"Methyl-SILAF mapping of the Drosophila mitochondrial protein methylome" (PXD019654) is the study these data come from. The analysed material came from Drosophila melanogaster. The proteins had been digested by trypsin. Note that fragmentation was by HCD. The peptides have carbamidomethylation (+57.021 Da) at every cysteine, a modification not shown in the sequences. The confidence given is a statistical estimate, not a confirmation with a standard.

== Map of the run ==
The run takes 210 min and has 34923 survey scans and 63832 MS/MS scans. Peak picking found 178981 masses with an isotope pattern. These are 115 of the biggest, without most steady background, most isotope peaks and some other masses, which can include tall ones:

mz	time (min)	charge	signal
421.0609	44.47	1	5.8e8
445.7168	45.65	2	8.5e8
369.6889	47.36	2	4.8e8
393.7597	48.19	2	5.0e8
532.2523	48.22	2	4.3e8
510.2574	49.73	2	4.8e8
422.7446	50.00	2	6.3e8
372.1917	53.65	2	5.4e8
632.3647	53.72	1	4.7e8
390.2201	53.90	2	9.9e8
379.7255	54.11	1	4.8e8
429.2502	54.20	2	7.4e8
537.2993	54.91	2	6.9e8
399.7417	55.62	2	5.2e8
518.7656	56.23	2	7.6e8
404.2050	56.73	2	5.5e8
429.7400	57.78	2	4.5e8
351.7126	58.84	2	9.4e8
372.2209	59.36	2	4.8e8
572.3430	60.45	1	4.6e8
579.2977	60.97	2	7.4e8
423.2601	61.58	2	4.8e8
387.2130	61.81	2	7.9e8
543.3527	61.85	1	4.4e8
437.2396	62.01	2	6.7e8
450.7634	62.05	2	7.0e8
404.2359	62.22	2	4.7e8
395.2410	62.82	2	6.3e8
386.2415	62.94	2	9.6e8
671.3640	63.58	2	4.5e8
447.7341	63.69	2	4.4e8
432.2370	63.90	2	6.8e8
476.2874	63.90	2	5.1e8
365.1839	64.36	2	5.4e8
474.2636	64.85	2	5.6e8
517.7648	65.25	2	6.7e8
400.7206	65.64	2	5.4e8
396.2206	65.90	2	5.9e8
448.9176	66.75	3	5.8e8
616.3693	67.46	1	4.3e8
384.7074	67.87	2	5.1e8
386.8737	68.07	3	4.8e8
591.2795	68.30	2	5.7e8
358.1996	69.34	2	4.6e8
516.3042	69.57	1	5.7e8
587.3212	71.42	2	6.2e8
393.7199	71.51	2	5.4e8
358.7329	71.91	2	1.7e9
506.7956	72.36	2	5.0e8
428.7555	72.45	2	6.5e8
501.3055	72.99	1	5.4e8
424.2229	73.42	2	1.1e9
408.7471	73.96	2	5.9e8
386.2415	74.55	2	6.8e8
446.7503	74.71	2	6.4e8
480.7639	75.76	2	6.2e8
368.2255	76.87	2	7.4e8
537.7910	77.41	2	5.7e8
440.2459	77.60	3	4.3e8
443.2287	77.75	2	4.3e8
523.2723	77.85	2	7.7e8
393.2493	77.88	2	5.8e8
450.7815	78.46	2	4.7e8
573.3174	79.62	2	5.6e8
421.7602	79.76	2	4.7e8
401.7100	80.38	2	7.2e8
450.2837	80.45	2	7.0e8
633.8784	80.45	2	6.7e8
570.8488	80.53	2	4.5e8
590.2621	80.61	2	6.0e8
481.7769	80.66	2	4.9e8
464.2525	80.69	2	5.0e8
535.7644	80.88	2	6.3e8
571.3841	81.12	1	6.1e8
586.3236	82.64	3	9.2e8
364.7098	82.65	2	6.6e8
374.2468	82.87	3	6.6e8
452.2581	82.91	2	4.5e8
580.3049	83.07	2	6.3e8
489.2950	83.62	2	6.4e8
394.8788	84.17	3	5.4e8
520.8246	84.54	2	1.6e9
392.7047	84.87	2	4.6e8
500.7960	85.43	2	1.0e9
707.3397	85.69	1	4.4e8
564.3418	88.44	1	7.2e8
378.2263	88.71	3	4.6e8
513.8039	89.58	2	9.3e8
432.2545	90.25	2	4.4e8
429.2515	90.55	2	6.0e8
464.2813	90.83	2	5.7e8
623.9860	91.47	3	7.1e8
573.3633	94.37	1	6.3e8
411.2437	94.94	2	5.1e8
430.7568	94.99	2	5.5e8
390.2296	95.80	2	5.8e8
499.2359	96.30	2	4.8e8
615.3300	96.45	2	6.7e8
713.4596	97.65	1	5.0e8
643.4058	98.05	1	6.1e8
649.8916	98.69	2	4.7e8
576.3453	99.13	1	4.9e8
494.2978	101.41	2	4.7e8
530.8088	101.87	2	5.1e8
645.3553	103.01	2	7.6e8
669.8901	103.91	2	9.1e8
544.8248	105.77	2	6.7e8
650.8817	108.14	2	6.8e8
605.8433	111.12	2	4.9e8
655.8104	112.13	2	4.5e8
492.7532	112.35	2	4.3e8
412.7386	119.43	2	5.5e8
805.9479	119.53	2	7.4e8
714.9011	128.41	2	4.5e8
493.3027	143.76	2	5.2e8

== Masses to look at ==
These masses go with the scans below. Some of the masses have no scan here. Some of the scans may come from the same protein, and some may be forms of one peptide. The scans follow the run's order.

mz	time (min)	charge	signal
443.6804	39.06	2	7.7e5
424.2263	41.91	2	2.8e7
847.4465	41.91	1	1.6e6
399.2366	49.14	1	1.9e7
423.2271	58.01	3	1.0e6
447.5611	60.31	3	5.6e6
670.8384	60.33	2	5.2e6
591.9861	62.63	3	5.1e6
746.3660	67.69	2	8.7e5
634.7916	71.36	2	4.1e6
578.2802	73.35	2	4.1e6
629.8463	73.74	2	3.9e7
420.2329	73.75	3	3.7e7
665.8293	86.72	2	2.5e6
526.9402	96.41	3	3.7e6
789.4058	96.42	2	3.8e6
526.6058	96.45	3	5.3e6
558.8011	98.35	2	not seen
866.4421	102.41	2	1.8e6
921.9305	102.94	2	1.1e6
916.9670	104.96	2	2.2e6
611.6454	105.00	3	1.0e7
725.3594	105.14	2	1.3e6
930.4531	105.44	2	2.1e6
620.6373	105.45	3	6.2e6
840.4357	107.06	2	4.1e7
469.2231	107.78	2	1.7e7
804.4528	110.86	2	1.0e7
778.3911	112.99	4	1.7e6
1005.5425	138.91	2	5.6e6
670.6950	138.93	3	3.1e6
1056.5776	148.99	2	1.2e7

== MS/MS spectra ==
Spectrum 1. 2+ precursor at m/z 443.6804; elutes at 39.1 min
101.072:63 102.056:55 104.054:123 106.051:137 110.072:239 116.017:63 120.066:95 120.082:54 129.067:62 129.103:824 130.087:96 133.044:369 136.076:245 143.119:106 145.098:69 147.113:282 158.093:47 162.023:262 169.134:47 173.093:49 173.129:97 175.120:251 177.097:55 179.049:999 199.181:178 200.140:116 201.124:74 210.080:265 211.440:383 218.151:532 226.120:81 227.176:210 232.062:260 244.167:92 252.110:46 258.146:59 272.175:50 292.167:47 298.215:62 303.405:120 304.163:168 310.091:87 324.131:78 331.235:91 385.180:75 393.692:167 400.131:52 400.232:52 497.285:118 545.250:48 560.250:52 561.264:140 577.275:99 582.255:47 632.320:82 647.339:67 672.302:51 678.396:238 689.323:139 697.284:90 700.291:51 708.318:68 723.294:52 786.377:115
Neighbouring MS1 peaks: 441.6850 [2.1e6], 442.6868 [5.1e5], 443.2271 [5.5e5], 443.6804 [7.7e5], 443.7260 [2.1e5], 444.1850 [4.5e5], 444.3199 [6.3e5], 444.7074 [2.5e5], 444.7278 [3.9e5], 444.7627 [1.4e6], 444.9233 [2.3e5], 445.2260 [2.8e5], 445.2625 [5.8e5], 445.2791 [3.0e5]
Sequence: no confident match

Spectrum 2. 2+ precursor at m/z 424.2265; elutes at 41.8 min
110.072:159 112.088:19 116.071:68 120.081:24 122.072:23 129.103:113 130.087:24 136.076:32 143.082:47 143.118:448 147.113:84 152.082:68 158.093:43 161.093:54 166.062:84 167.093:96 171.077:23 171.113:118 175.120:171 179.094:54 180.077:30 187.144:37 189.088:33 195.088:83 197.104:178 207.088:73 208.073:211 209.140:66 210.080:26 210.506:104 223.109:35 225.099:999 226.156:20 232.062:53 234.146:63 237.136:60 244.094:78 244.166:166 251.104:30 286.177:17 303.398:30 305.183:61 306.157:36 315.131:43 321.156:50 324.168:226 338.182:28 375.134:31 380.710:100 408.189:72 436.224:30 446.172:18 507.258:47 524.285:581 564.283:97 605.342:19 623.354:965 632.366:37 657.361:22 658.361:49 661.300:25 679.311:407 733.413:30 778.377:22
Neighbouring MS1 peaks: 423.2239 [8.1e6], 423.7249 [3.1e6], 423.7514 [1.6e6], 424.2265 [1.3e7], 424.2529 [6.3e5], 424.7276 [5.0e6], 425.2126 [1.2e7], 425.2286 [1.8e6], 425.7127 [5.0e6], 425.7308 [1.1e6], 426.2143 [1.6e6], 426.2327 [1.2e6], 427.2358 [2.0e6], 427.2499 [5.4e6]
Sequence: SHVVSYR (confidence 99%)
Protein: GEO11417p1 (ND-AGGG, Q7PL91)
What each peak is: 110.072 = H immonium | 112.088 = R-NH3 immonium | 136.076 = Y immonium | 158.093 = y1-NH3+ | 175.120 = y1+ | 197.104 = a2+ | 207.088 = b2-H2O+ | 209.140 = internal HV-CO | 223.109 = internal SY-CO | 225.099 = b2+ | 237.136 = internal HV | 251.104 = internal SY | 286.177 = internal VVS | 306.157 = b3-H2O+ | 321.156 = y2-NH3+ | 324.168 = b3+ | 338.182 = y2+ | 380.710 = y6++ | 408.189 = y3-NH3+ | 507.258 = y4-NH3+ | 524.285 = y4+ | 605.342 = y5-H2O+ | 623.354 = y5+
Likely co-fragmented peptide: AVDGAMASK, 2+, precursor 425.21. Ions: 147.113 = y1+ | 171.113 = b2+ | 234.146 = y2+ | 305.183 = y3+ | 436.224 = y4+ | 564.283 = y6+ | 679.311 = y7+ | 778.377 = y8+

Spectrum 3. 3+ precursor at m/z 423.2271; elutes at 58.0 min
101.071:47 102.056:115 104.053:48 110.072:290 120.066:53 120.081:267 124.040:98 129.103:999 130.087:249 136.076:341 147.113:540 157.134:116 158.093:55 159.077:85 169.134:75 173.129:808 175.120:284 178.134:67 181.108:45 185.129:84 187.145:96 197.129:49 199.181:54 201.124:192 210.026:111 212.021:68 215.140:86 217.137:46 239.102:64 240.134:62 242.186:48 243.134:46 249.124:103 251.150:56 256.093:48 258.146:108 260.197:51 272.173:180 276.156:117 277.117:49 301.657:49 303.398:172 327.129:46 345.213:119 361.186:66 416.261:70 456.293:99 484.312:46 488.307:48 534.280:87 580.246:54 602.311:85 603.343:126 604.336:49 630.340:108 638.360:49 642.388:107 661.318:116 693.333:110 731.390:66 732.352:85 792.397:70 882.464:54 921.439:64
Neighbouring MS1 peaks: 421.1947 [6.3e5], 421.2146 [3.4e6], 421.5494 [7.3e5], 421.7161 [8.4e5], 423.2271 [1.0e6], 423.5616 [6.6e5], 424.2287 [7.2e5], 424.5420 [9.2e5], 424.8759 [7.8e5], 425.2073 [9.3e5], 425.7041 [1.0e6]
Sequence: SLGQDHAALVEK (confidence 99%)
Protein: 3'(2'),5'-bisphosphate nucleotidase 1 (Dmel\CG7789, Q9VAG9)
What each peak is: 101.071 = Q immonium | 102.056 = E immonium | 110.072 = H immonium | 129.103 = y1-H2O+ | 130.087 = y1-NH3+ | 147.113 = y1+ | 173.129 = a2+ | 201.124 = b2+ | 240.134 = b3-H2O+ | 258.146 = b3+ | 276.156 = y2+ | 488.307 = y4+ | 534.280 = y10++ | 882.464 = y8+

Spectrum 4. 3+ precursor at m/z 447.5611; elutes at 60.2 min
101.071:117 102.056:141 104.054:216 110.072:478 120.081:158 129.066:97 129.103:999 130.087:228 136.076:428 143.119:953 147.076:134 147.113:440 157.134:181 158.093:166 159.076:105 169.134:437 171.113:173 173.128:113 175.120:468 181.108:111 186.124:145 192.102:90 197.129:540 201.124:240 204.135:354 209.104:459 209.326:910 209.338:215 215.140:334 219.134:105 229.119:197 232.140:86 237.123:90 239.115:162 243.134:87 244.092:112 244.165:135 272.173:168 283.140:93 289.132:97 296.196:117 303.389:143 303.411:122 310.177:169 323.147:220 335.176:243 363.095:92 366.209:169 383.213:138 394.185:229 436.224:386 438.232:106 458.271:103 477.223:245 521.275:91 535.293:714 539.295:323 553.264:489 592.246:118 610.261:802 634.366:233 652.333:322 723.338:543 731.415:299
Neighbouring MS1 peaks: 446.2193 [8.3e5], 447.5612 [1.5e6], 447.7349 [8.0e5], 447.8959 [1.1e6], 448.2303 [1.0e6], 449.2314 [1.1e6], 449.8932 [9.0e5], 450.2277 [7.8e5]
Sequence: HAGGATDPVVTMGK (confidence 99%)
Protein: hydroxyacylglutathione hydrolase (CG4365-RC, H1UUD4)
What each peak is: 104.054 = M immonium | 110.072 = H immonium | 129.103 = y1-H2O+ | 130.087 = y1-NH3+ | 147.113 = y1+ | 181.108 = a2+ | 186.124 = y2-H2O+ | 204.135 = y2+ | 209.104 = b2+ | 239.115 = b6-H2O++ | 296.196 = internal PVV | 323.147 = b4+ | 335.176 = y3+ | 366.209 = y7++ | 394.185 = b5+ | 436.224 = y4+ | 477.223 = b6-H2O+ | 535.293 = y5+ | 592.246 = b7-H2O+ | 610.261 = b7+ | 634.366 = y6+ | 731.415 = y7+

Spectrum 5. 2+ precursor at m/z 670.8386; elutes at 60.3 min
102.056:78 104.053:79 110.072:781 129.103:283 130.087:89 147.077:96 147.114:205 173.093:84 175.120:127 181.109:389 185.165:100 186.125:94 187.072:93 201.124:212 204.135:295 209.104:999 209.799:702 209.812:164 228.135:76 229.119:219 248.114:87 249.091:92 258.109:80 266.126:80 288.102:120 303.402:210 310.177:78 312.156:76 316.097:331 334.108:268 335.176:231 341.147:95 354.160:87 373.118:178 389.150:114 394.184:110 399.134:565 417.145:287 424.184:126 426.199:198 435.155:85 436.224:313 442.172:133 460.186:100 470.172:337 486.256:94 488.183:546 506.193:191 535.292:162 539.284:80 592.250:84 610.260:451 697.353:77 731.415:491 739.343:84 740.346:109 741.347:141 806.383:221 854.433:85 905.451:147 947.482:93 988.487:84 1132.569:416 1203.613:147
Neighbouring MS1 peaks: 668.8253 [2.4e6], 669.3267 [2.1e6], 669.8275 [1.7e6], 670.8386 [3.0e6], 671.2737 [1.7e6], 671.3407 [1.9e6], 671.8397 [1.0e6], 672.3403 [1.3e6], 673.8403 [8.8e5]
The same neutral mass as scan 4, in a different charge state and at about the same time. Recurring here: scan 4's b5+, b7+, y1+, y2+, y3+, y4+, y5+ and y7+.
Sequence: HAGGATDPVVTMGK (confidence 99%)
Protein: hydroxyacylglutathione hydrolase (CG4365-RC, H1UUD4)
What each peak is: 104.053 = M immonium | 110.072 = H immonium | 129.103 = y1-H2O+ | 130.087 = y1-NH3+ | 147.114 = y1+ | 173.093 = internal AT | 181.109 = a2+ | 186.125 = y2-H2O+ | 201.124 = internal VT | 204.135 = y2+ | 209.104 = b2+ | 248.114 = b3-H2O+ | 266.126 = b3+ | 312.156 = internal DPV | 335.176 = y3+ | 354.160 = b8++ | 394.184 = b5+ | 436.224 = y4+ | 535.292 = y5+ | 592.250 = b7-H2O+ | 610.260 = b7+ | 731.415 = y7+ | 806.383 = b9+ | 905.451 = b10+ | 947.482 = y9+ | 988.487 = b11-H2O+ | 1132.569 = y12+ | 1203.613 = y13+

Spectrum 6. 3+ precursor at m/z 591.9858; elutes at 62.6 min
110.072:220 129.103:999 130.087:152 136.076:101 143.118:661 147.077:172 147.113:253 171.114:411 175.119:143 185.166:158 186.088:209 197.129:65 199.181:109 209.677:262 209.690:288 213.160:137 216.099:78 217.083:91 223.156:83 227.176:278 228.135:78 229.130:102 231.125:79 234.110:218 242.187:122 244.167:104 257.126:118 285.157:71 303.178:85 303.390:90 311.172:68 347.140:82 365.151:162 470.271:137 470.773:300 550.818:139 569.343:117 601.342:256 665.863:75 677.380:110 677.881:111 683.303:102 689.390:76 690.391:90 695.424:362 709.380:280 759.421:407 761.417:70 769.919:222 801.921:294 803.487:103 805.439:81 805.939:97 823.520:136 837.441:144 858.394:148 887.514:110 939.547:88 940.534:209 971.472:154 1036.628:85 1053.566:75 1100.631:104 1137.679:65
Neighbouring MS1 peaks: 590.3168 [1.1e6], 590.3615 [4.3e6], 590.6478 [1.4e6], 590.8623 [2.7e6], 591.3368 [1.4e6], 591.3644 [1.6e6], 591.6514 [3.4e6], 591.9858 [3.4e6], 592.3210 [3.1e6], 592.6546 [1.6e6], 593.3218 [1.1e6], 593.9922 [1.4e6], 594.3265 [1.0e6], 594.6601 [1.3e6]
Sequence: none found

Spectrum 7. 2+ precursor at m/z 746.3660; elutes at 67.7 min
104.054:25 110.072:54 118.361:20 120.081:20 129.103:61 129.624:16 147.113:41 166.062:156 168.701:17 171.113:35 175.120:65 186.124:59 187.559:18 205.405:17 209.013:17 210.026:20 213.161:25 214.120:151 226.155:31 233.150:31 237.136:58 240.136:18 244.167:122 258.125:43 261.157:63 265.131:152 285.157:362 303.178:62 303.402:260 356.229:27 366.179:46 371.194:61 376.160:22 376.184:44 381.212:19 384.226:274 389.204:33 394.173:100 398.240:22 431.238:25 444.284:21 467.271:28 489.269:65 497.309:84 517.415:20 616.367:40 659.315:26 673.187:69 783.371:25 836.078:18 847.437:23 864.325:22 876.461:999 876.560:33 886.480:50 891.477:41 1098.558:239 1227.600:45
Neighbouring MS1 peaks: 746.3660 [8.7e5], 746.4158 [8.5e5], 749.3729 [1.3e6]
Sequence: (+27.99)-HVEPDNEVIQQR (confidence 85%)
Protein: hydroxyacylglutathione hydrolase (CG4365-RC, H1UUD4)
What each peak is: 110.072 = H immonium | 166.062 = b1+ | 175.120 = y1+ | 237.136 = a2+ | 265.131 = b2+ | 303.178 = y2+ | 366.179 = a3+ | 376.160 = b3-H2O+ | 394.173 = b3+ | 431.238 = y3+ | 659.315 = b11++ | 886.480 = y7+ | 1098.558 = y9+ | 1227.600 = y10+

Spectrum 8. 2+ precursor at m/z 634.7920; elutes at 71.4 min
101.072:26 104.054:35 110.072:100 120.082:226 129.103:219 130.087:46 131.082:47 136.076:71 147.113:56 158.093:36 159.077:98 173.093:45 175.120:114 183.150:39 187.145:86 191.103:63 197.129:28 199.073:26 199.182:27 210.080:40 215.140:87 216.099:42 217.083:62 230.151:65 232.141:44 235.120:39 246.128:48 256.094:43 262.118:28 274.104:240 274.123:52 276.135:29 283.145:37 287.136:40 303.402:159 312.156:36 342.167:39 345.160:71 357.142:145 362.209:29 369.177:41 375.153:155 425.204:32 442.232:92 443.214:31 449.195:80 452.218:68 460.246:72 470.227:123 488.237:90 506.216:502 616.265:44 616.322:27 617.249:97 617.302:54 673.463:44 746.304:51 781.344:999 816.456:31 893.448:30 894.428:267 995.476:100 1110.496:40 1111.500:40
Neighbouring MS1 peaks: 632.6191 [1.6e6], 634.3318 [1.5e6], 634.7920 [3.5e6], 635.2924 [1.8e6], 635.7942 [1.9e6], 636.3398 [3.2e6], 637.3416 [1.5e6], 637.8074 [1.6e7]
Sequence: TGDTLFQGGCGR (confidence 99%)
Protein: hydroxyacylglutathione hydrolase (CG4365-RC, H1UUD4)
What each peak is: 101.072 = Q immonium | 120.082 = F immonium | 131.082 = a2+ | 158.093 = y1-NH3+ | 159.077 = b2+ | 175.120 = y1+ | 187.145 = internal TL-CO | 197.129 = internal TL-H2O | 199.073 = internal DT-H2O | 215.140 = internal TL | 217.083 = internal DT | 232.141 = y2+ | 256.094 = b3-H2O+ | 274.104 = b3+ | 276.135 = internal FQ | 357.142 = b4-H2O+ | 362.209 = internal TLF | 375.153 = b4+ | 449.195 = y4+ | 460.246 = a5+ | 470.227 = b5-H2O+ | 488.237 = b5+ | 506.216 = y5+ | 617.249 = y6-NH3+ | 781.344 = y7+ | 894.428 = y8+ | 995.476 = y9+ | 1110.496 = y10+ | 1111.500 = y10+ isotope

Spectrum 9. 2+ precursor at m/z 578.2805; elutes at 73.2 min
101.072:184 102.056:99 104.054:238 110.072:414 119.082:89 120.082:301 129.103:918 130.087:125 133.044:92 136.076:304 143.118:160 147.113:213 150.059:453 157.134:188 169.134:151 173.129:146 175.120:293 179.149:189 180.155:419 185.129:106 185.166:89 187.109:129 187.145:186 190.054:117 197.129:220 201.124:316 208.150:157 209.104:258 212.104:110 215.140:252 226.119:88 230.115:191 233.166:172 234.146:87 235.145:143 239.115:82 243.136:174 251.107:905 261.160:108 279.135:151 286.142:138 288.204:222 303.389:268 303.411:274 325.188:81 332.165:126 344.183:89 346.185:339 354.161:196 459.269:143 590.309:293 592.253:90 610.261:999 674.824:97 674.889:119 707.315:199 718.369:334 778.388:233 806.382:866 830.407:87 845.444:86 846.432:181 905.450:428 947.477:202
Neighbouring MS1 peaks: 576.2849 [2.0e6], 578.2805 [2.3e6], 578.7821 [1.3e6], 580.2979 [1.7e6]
Compared with scan 4, this peptide measures about 185.12 Da lighter. The peaks in common include that scan's b2+ and b7+. Moved by the same mass: that scan's y3+ to 150.059 (y1+ here), y4+ to 251.107 (y2+ here).
Sequence: HAGGATDPVVTM (confidence 99%)
Protein: hydroxyacylglutathione hydrolase (CG4365-RC, H1UUD4)
What each peak is: 104.054 = M immonium | 110.072 = H immonium | 150.059 = y1+ | 209.104 = b2+ | 212.104 = internal GAT-H2O | 230.115 = internal GAT | 239.115 = b6-H2O++ | 251.107 = y2+ | 332.165 = y3-H2O+ | 354.161 = b8++ | 592.253 = b7-H2O+ | 610.261 = b7+ | 707.315 = b8+ | 778.388 = a9+ | 806.382 = b9+ | 905.450 = b10+

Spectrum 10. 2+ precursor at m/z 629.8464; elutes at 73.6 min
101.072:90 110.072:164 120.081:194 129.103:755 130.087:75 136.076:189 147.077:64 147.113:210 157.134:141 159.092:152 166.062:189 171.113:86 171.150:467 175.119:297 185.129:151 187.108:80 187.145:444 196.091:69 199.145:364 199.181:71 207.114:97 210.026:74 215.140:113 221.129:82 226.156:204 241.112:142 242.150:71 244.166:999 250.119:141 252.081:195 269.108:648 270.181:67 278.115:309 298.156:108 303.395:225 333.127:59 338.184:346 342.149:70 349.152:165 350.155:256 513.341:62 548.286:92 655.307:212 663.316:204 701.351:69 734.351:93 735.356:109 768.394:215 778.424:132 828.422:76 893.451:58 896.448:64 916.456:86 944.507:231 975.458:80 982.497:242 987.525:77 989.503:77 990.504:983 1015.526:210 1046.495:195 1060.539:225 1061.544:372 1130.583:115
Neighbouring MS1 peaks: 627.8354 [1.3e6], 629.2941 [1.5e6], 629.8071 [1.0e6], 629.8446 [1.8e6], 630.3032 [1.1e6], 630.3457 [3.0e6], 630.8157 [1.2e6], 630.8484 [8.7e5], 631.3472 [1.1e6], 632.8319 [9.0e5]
Sequence: KWSNTELGVPK (confidence 99%)
Protein: GEO11417p1 (ND-AGGG, Q7PL91)
What each peak is: 129.103 = y1-H2O+ | 130.087 = y1-NH3+ | 147.113 = y1+ | 159.092 = W immonium | 226.156 = y2-H2O+ | 244.166 = y2+ | 298.156 = b2-NH3+ | 513.341 = y5+ | 916.456 = b8+ | 944.507 = y9+ | 987.525 = a9+ | 1015.526 = b9+ | 1130.583 = y10+

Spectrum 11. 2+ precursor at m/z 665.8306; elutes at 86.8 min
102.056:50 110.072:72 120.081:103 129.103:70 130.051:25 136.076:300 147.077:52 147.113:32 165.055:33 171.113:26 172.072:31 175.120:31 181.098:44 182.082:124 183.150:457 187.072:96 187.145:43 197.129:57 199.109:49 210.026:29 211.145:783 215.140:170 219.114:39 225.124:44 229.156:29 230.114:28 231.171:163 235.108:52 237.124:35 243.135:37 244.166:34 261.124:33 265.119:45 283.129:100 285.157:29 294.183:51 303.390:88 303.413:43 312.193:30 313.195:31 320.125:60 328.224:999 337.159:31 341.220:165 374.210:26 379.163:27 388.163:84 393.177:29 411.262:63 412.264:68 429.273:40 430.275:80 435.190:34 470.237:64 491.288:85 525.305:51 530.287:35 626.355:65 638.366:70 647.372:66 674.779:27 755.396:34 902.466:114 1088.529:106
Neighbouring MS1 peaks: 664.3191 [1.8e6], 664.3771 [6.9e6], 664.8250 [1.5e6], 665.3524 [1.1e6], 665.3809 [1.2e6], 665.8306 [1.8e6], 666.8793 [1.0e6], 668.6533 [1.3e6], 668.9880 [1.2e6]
Sequence: ELGEFETPSPPK (confidence 95%)
Protein: NADH dehydrogenase [ubiquinone] 1 alpha subcomplex subunit 9, mitochondrial (ND-39, Q9VPE2)
What each peak is: 102.056 = a1+ | 120.081 = F immonium | 129.103 = y1-H2O+ | 147.113 = y1+ | 215.140 = a2+ | 225.124 = b2-H2O+ | 243.135 = b2+ | 244.166 = y2+ | 341.220 = y3+ | 525.305 = y5+ | 626.355 = y6+ | 755.396 = y7+ | 902.466 = y8+ | 1088.529 = y10+

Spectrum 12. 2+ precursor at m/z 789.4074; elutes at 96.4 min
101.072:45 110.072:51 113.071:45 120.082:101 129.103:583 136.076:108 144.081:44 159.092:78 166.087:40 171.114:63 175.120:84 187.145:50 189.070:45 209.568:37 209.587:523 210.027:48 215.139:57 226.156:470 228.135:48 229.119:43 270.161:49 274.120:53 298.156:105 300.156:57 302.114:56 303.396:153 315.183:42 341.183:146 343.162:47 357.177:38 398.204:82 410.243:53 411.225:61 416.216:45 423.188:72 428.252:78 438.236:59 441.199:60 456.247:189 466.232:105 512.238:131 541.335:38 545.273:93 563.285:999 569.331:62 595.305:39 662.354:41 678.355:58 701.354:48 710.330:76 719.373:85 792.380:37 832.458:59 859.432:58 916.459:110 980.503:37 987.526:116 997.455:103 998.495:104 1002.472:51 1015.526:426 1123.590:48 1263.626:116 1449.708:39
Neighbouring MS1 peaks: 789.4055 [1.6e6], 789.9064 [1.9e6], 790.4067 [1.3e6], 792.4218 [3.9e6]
Relative to scan 10, the neutral mass is about 319.12 Da heavier. Shared peaks include scan 10's b8+ and b9+. Shifted by that mass: scan 10's y1+ to 466.232 (y4+ here), y2+ to 563.285 (y5+ here), y5+ to 832.458 (y8+ here), y9+ to 1263.626 (y12+ here), y10+ to 1449.708 (y13+ here).
Sequence: KWSNTELGVPKDGF (confidence 99%)
Protein: GEO11417p1 (ND-AGGG, Q7PL91)
What each peak is: 120.082 = F immonium | 159.092 = W immonium | 166.087 = y1+ | 298.156 = b2-NH3+ | 300.156 = internal ELG | 315.183 = b2+ | 341.183 = internal PKD | 398.204 = internal PKDG | 466.232 = y4+ | 545.273 = y5-H2O+ | 563.285 = y5+ | 662.354 = y6+ | 678.355 = b12++ | 719.373 = y7+ | 832.458 = y8+ | 859.432 = b7+ | 916.459 = b8+ | 987.526 = a9+ | 998.495 = b9-NH3+ | 1015.526 = b9+ | 1263.626 = y12+ | 1449.708 = y13+

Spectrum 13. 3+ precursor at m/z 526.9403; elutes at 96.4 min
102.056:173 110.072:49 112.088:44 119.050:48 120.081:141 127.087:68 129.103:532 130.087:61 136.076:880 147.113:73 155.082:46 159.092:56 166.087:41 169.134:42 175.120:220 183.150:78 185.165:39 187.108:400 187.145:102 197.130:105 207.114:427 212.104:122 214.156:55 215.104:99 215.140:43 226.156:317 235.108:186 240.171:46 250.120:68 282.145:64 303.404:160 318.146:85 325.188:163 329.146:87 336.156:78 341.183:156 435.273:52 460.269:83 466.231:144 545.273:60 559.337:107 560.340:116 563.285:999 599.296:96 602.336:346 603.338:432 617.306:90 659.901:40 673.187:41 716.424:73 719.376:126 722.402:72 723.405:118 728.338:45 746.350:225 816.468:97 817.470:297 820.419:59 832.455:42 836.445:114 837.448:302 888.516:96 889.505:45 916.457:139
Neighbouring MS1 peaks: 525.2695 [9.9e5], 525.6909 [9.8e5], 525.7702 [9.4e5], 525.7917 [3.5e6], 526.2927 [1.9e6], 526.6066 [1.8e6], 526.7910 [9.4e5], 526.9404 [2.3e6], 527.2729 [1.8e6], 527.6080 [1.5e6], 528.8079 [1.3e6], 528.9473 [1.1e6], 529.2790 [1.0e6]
Sequence: KWSNTELGVPKDGF isolated at M+1 (confidence 99%)
Protein: GEO11417p1 (ND-AGGG, Q7PL91)
What each peak is: 102.056 = E immonium | 120.081 = F immonium | 159.092 = W immonium | 166.087 = y1+ | 250.120 = b4-NH3++ | 282.145 = y5++ | 341.183 = internal PKD | 466.231 = y4+ | 545.273 = y5-H2O+ | 563.285 = y5+ | 599.296 = b5-H2O+ | 617.306 = b5+ | 719.376 = y7+ | 728.338 = b6-H2O+ | 746.350 = b6+ | 832.455 = y8+ | 916.457 = b8+

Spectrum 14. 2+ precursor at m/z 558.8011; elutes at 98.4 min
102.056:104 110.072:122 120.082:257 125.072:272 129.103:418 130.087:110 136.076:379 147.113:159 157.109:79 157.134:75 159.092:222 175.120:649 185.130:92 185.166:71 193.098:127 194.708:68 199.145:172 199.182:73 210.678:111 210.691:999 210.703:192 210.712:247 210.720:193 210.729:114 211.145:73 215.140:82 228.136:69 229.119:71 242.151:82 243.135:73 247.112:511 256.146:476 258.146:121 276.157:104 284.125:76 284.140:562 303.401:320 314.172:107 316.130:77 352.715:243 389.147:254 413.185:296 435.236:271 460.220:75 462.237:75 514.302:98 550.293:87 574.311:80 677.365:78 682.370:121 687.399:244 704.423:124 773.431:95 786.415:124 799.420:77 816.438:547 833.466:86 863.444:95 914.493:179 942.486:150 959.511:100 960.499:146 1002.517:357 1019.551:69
Sequence: PWELRPYR (confidence 98%)
Protein: NADH dehydrogenase [ubiquinone] 1 alpha subcomplex subunit 9, mitochondrial (ND-39, Q9VPE2)
What each peak is: 102.056 = E immonium | 136.076 = Y immonium | 157.109 = y1-H2O+ | 159.092 = W immonium | 175.120 = y1+ | 215.140 = internal EL-CO | 243.135 = internal EL | 256.146 = a2+ | 284.140 = b2+ | 316.130 = internal WE | 352.715 = y5++ | 413.185 = b3+ | 435.236 = y3+ | 550.293 = precursor-NH3++ | 574.311 = y4-NH3+ | 682.370 = b5+ | 687.399 = y5-NH3+ | 704.423 = y5+ | 816.438 = y6-NH3+ | 833.466 = y6+ | 914.493 = a7+ | 942.486 = b7+ | 1002.517 = y7-NH3+ | 1019.551 = y7+

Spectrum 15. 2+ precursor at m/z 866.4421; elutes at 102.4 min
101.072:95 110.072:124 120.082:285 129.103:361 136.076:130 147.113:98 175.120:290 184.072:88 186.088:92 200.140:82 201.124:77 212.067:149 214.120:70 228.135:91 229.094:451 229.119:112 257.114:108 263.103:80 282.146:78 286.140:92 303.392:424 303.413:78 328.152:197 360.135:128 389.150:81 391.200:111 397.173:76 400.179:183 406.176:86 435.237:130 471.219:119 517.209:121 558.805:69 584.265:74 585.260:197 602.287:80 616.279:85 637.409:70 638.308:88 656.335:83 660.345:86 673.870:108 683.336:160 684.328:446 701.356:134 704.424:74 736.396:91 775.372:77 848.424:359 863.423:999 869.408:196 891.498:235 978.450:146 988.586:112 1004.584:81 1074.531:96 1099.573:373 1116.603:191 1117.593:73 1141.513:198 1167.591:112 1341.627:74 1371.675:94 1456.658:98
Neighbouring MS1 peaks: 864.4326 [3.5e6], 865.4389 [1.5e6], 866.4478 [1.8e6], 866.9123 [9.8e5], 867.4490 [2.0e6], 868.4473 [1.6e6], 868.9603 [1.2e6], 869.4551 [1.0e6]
Compared with scan 14, this peptide measures about 615.28 Da heavier. The peaks in common include that scan's y1+, y3+ and y5+.
Sequence: MEQQVPWELRPYR (confidence 99%)
Protein: NADH dehydrogenase [ubiquinone] 1 alpha subcomplex subunit 9, mitochondrial (ND-39, Q9VPE2)
What each peak is: 101.072 = Q immonium | 136.076 = Y immonium | 175.120 = y1+ | 389.150 = b3+ | 435.237 = y3+ | 517.209 = b4+ | 558.805 = y8++ | 616.279 = b5+ | 704.424 = y5+ | 736.396 = y11++ | 1099.573 = y8-NH3+ | 1116.603 = y8+

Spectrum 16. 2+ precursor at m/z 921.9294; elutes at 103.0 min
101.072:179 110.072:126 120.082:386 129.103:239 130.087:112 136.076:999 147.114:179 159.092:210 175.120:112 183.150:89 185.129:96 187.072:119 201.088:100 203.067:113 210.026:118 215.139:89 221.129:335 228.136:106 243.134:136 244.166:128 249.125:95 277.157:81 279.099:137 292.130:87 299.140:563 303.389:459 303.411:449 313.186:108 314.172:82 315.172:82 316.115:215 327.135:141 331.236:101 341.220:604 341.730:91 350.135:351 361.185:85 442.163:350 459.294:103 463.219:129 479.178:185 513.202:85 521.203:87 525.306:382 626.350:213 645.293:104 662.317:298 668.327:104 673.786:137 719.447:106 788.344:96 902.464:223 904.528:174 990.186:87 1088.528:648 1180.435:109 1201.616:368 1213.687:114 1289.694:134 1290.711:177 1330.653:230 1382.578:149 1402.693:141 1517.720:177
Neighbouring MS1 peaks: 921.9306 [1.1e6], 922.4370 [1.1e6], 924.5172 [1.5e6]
Compared with scan 11, this peptide measures about 512.20 Da heavier. Shared peaks include scan 11's y1+, y2+, y3+, y5+, y6+, y8+ and y10+.
Sequence: YYDAELGEFETPSPPK (confidence 99%)
Protein: NADH dehydrogenase [ubiquinone] 1 alpha subcomplex subunit 9, mitochondrial (ND-39, Q9VPE2)
What each peak is: 120.082 = F immonium | 129.103 = y1-H2O+ | 130.087 = y1-NH3+ | 136.076 = Y immonium | 147.114 = y1+ | 187.072 = internal DA | 201.088 = internal AE | 215.139 = internal EL-CO | 243.134 = internal EL | 244.166 = y2+ | 279.099 = internal YD | 299.140 = a2+ | 314.172 = internal AEL | 316.115 = internal DAE | 327.135 = b2+ | 341.220 = y3+ | 350.135 = internal YDA | 442.163 = b3+ | 479.178 = internal YDAE | 513.202 = b4+ | 525.306 = y5+ | 626.350 = y6+ | 902.464 = y8+ | 1088.528 = y10+ | 1201.616 = y11+ | 1330.653 = y12+

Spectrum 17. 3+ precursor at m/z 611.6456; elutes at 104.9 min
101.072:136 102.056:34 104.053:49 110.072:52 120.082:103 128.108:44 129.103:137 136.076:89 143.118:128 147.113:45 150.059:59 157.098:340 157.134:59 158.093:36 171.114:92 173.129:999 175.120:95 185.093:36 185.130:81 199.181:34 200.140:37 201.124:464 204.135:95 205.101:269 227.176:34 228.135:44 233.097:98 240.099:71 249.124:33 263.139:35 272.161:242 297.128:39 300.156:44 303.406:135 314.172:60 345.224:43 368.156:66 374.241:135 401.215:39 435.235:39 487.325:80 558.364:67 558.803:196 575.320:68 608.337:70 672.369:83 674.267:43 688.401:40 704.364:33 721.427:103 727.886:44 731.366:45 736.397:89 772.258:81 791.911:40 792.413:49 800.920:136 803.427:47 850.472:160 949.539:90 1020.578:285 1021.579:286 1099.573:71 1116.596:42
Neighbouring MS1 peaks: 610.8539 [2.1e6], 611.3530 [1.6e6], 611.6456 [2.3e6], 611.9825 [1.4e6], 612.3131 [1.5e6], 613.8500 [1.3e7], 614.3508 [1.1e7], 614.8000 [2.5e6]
Compared with scan 15, this peptide measures about 101.05 Da heavier. The peaks in common include that scan's y1+, y3+, y8+, y8++ and y11++.
Sequence: TMEQQVPWELRPYR (confidence 99%)
Protein: NADH dehydrogenase [ubiquinone] 1 alpha subcomplex subunit 9, mitochondrial (ND-39, Q9VPE2)
What each peak is: 101.072 = Q immonium | 102.056 = E immonium | 104.053 = M immonium | 136.076 = Y immonium | 158.093 = y1-NH3+ | 175.120 = y1+ | 205.101 = a2+ | 233.097 = b2+ | 435.235 = y3+ | 558.803 = y8++ | 608.337 = y9++ | 672.369 = y10++ | 727.886 = y11-NH3++ | 736.397 = y11++ | 791.911 = y12-H2O++ | 792.413 = y12-NH3++ | 800.920 = y12++ | 1099.573 = y8-NH3+ | 1116.596 = y8+

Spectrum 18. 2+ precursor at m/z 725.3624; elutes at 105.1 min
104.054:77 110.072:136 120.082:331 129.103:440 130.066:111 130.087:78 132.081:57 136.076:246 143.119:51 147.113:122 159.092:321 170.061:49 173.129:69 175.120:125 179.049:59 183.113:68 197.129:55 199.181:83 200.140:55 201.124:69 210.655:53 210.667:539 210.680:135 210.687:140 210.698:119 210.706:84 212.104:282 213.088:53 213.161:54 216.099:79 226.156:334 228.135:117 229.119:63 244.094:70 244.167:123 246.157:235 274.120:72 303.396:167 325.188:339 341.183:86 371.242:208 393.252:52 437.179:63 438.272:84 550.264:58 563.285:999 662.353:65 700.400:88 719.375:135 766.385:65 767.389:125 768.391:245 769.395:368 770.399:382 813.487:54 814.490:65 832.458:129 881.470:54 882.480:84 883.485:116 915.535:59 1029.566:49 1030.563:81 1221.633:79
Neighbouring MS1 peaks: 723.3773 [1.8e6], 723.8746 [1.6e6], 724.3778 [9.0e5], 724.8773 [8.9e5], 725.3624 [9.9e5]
Compared with scan 12, the neutral mass is about 128.09 Da lighter. Shared peaks include scan 12's y5+, y6+, y7+ and y8+.
Sequence: WSNTELGVPKDGF (confidence 90%)
Protein: GEO11417p1 (ND-AGGG, Q7PL91)
What each peak is: 120.082 = F immonium | 159.092 = W immonium | 274.120 = b2+ | 341.183 = internal PKD | 563.285 = y5+ | 662.353 = y6+ | 719.375 = y7+ | 832.458 = y8+

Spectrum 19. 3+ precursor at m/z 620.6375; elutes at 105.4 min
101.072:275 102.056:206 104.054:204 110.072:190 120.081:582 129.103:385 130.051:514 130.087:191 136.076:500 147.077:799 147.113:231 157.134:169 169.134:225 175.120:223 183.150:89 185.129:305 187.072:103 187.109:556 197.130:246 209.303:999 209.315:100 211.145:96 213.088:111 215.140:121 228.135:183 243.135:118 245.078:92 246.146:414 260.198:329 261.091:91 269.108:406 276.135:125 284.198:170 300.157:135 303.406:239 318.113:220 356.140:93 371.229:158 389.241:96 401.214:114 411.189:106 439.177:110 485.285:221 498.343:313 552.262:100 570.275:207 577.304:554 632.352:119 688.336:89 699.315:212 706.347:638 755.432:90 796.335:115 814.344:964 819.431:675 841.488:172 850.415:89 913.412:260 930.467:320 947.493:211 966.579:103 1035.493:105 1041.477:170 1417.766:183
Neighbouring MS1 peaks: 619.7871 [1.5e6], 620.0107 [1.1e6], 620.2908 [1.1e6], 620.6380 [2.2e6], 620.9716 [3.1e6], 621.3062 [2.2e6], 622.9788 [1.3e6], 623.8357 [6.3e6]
Sequence: MHSTLEDVQLEGMEIK (confidence 99%)
Protein: hydroxyacylglutathione hydrolase (CG4365-RC, H1UUD4)
What each peak is: 101.072 = Q immonium | 102.056 = E immonium | 104.054 = M immonium | 110.072 = H immonium | 129.103 = y1-H2O+ | 130.087 = y1-NH3+ | 147.113 = y1+ | 187.072 = internal EG | 197.130 = internal TL-H2O | 215.140 = internal TL | 228.135 = internal VQ | 243.135 = internal LE | 245.078 = internal ED | 260.198 = y2+ | 261.091 = internal ME | 269.108 = b2+ | 300.157 = internal LEG | 318.113 = internal EGM | 356.140 = b3+ | 371.229 = y3-H2O+ | 389.241 = y3+ | 401.214 = y7-H2O++ | 439.177 = b4-H2O+ | 552.262 = b5-H2O+ | 570.275 = b5+ | 577.304 = y5+ | 688.336 = y6-H2O+ | 699.315 = b6+ | 706.347 = y6+ | 796.335 = b7-H2O+ | 814.344 = b7+ | 819.431 = y7+ | 913.412 = b8+ | 930.467 = y8-NH3+ | 947.493 = y8+ | 1041.477 = b9+

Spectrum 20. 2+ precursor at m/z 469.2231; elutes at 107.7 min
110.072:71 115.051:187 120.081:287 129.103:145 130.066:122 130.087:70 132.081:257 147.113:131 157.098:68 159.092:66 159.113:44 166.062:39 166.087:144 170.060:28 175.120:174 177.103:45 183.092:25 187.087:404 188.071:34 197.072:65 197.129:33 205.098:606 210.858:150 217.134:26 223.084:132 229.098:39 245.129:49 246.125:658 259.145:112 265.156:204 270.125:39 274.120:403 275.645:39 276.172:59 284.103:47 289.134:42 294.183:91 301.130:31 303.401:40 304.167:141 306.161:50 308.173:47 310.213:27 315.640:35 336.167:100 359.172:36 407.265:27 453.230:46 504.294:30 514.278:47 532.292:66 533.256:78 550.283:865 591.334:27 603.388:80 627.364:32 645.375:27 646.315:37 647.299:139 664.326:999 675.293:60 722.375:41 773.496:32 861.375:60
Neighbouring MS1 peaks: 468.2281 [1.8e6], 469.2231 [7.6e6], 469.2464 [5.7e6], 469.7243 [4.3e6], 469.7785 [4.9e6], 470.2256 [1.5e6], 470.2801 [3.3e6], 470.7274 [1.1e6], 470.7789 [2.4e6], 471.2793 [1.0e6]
Sequence: SWNPFMR (confidence 99%)
Protein: hydroxyacylglutathione hydrolase (CG4365-RC, H1UUD4)
What each peak is: 120.081 = F immonium | 159.092 = W immonium | 175.120 = y1+ | 217.134 = internal PF-CO | 245.129 = internal PF | 246.125 = a2+ | 274.120 = b2+ | 275.645 = y4++ | 289.134 = y2-NH3+ | 301.130 = internal WN | 306.161 = y2+ | 359.172 = internal NPF | 453.230 = y3+ | 533.256 = y4-NH3+ | 550.283 = y4+ | 647.299 = y5-NH3+ | 664.326 = y5+

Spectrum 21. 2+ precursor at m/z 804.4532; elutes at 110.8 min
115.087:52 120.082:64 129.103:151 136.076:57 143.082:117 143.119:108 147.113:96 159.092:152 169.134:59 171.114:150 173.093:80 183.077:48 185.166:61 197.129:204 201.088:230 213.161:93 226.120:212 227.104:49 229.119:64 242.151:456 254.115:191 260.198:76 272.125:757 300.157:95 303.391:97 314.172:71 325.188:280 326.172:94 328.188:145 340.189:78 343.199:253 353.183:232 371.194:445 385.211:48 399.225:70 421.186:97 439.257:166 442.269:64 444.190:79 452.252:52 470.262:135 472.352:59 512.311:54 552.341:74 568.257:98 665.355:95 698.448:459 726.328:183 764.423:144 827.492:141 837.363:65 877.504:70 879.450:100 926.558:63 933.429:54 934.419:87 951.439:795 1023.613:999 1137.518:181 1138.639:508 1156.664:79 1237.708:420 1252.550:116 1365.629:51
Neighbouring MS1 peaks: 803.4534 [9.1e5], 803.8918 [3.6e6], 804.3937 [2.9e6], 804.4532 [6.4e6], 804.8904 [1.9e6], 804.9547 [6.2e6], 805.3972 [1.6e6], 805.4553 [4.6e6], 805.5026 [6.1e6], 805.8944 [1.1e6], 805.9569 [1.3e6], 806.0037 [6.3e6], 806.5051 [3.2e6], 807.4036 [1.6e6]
Sequence: EAAVVDPVEPELVIK (confidence 99%)
Protein: hydroxyacylglutathione hydrolase (CG4365-RC, H1UUD4)
What each peak is: 115.087 = internal AA-CO | 129.103 = y1-H2O+ | 143.082 = internal AA | 143.119 = internal AV-CO | 147.113 = y1+ | 169.134 = internal PV-CO | 171.114 = internal AV | 173.093 = a2+ | 183.077 = b2-H2O+ | 185.166 = internal LV-CO | 197.129 = internal PV | 201.088 = b2+ | 213.161 = internal LV | 227.104 = internal EP | 229.119 = internal VE | 242.151 = internal AAV | 254.115 = b3-H2O+ | 260.198 = y2+ | 272.125 = b3+ | 314.172 = internal VVD | 326.172 = internal PVE | 340.189 = internal PEL | 343.199 = a4+ | 353.183 = b4-H2O+ | 371.194 = b4+ | 385.211 = internal AVVD | 439.257 = internal PELV | 442.269 = a5+ | 452.252 = b5-H2O+ | 470.262 = b5+ | 472.352 = y4+ | 512.311 = y9++ | 552.341 = internal PELVI | 665.355 = internal PVEPEL | 698.448 = y6+ | 827.492 = y7+ | 926.558 = y8+ | 1023.613 = y9+ | 1138.639 = y10+ | 1237.708 = y11+

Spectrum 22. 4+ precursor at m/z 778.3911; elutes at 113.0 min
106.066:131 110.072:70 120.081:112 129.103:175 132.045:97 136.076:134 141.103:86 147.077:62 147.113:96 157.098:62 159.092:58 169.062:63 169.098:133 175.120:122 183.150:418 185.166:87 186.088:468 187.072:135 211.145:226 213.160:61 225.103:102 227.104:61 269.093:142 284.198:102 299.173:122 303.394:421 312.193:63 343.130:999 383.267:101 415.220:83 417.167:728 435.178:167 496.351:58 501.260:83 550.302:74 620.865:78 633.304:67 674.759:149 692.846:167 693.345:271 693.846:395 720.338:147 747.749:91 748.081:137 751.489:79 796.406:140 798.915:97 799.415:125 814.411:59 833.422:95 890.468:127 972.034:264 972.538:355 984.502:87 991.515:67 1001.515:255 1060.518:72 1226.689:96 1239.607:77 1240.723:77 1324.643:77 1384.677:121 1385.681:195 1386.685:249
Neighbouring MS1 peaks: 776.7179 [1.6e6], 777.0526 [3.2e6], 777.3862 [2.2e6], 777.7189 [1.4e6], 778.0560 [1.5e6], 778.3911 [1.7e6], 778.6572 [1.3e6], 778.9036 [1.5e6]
Sequence: unassigned

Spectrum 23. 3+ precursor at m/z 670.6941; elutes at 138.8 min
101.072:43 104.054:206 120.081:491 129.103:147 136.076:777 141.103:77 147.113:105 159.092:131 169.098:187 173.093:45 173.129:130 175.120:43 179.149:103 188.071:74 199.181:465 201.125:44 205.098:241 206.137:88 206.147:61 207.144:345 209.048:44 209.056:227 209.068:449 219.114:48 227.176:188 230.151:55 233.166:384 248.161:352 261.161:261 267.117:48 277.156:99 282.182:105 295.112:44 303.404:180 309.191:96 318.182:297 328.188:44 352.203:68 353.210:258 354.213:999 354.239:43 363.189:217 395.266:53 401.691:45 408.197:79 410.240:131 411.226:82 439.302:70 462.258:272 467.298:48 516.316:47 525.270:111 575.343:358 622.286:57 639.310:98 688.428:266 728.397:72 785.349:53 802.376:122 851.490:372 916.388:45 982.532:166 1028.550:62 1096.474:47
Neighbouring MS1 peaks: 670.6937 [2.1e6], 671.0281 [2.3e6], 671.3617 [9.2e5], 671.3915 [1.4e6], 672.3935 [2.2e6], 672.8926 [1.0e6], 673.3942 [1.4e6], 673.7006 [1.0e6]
Sequence: ILPALQDNYMYLIVDTK (confidence 99%)
Protein: hydroxyacylglutathione hydrolase (CG4365-RC, H1UUD4)
What each peak is: 101.072 = Q immonium | 104.054 = M immonium | 129.103 = y1-H2O+ | 136.076 = Y immonium | 147.113 = y1+ | 173.093 = y3-H2O++ | 199.181 = a2+ | 227.176 = b2+ | 230.151 = y2-H2O+ | 248.161 = y2+ | 282.182 = internal LPA | 328.188 = internal IVD | 363.189 = y3+ | 395.266 = b4+ | 408.197 = internal MYL | 410.240 = internal PALQ | 462.258 = y4+ | 525.270 = internal PALQD | 575.343 = y5+ | 639.310 = internal PALQDN | 688.428 = y6+ | 851.490 = y7+ | 982.532 = y8+ | 1028.550 = b9+

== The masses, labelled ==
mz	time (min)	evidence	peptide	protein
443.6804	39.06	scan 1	no label	-
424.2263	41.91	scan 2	SHVVSYR	ND-AGGG
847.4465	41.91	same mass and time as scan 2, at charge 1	SHVVSYR	ND-AGGG
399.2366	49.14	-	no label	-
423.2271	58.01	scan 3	SLGQDHAALVEK	3'(2'),5'-bisphosphate nucleotidase 1 (Q9VAG9)
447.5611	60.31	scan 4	HAGGATDPVVTMGK	hydroxyacylglutathione hydrolase (H1UUD4)
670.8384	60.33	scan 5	HAGGATDPVVTMGK	hydroxyacylglutathione hydrolase (H1UUD4)
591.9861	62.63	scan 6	no label	-
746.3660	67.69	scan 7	(+27.99)-HVEPDNEVIQQR	hydroxyacylglutathione hydrolase (H1UUD4)
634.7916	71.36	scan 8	TGDTLFQGGCGR	hydroxyacylglutathione hydrolase (H1UUD4)
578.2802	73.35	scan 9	HAGGATDPVVTM	hydroxyacylglutathione hydrolase (H1UUD4)
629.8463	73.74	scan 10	KWSNTELGVPK	ND-AGGG
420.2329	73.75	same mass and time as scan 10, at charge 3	KWSNTELGVPK	ND-AGGG
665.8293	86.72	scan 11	ELGEFETPSPPK	ND-39
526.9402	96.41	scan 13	KWSNTELGVPKDGF isolated at M+1	ND-AGGG
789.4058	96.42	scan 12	KWSNTELGVPKDGF	ND-AGGG
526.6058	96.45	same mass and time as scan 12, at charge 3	KWSNTELGVPKDGF	ND-AGGG
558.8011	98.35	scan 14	PWELRPYR	ND-39
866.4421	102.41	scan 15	MEQQVPWELRPYR	ND-39
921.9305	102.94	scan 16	YYDAELGEFETPSPPK	ND-39
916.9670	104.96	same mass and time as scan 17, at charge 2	TMEQQVPWELRPYR	ND-39
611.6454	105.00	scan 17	TMEQQVPWELRPYR	ND-39
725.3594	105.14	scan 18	WSNTELGVPKDGF	ND-AGGG
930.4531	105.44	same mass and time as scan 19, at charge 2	MHSTLEDVQLEGMEIK	hydroxyacylglutathione hydrolase (H1UUD4)
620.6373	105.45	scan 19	MHSTLEDVQLEGMEIK	hydroxyacylglutathione hydrolase (H1UUD4)
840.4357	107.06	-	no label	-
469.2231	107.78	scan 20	SWNPFMR	hydroxyacylglutathione hydrolase (H1UUD4)
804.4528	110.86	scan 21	EAAVVDPVEPELVIK	hydroxyacylglutathione hydrolase (H1UUD4)
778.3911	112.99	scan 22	no label	-
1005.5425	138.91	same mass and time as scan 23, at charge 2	ILPALQDNYMYLIVDTK	hydroxyacylglutathione hydrolase (H1UUD4)
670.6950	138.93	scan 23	ILPALQDNYMYLIVDTK	hydroxyacylglutathione hydrolase (H1UUD4)
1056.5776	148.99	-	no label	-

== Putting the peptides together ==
- Scans 2, 10, 12, 13 and 18: 4 peptides of GEO11417p1 (ND-AGGG, Q7PL91). These scans cover residues 28-34 and 81-94 of its 94 residues.
- Scans 4, 5, 7, 8, 9, 19, 20, 21 and 23: 8 peptides of hydroxyacylglutathione hydrolase (CG4365-RC, H1UUD4). These scans cover residues 90-122, 125-139, 234-245, 287-298, 322-328 and 337-350 of its 360 residues.
- Scans 11, 14, 15, 16 and 17: 5 peptides of NADH dehydrogenase [ubiquinone] 1 alpha subcomplex subunit 9, mitochondrial (ND-39, Q9VPE2). These scans cover residues 372-385 and 389-404 of its 416 residues.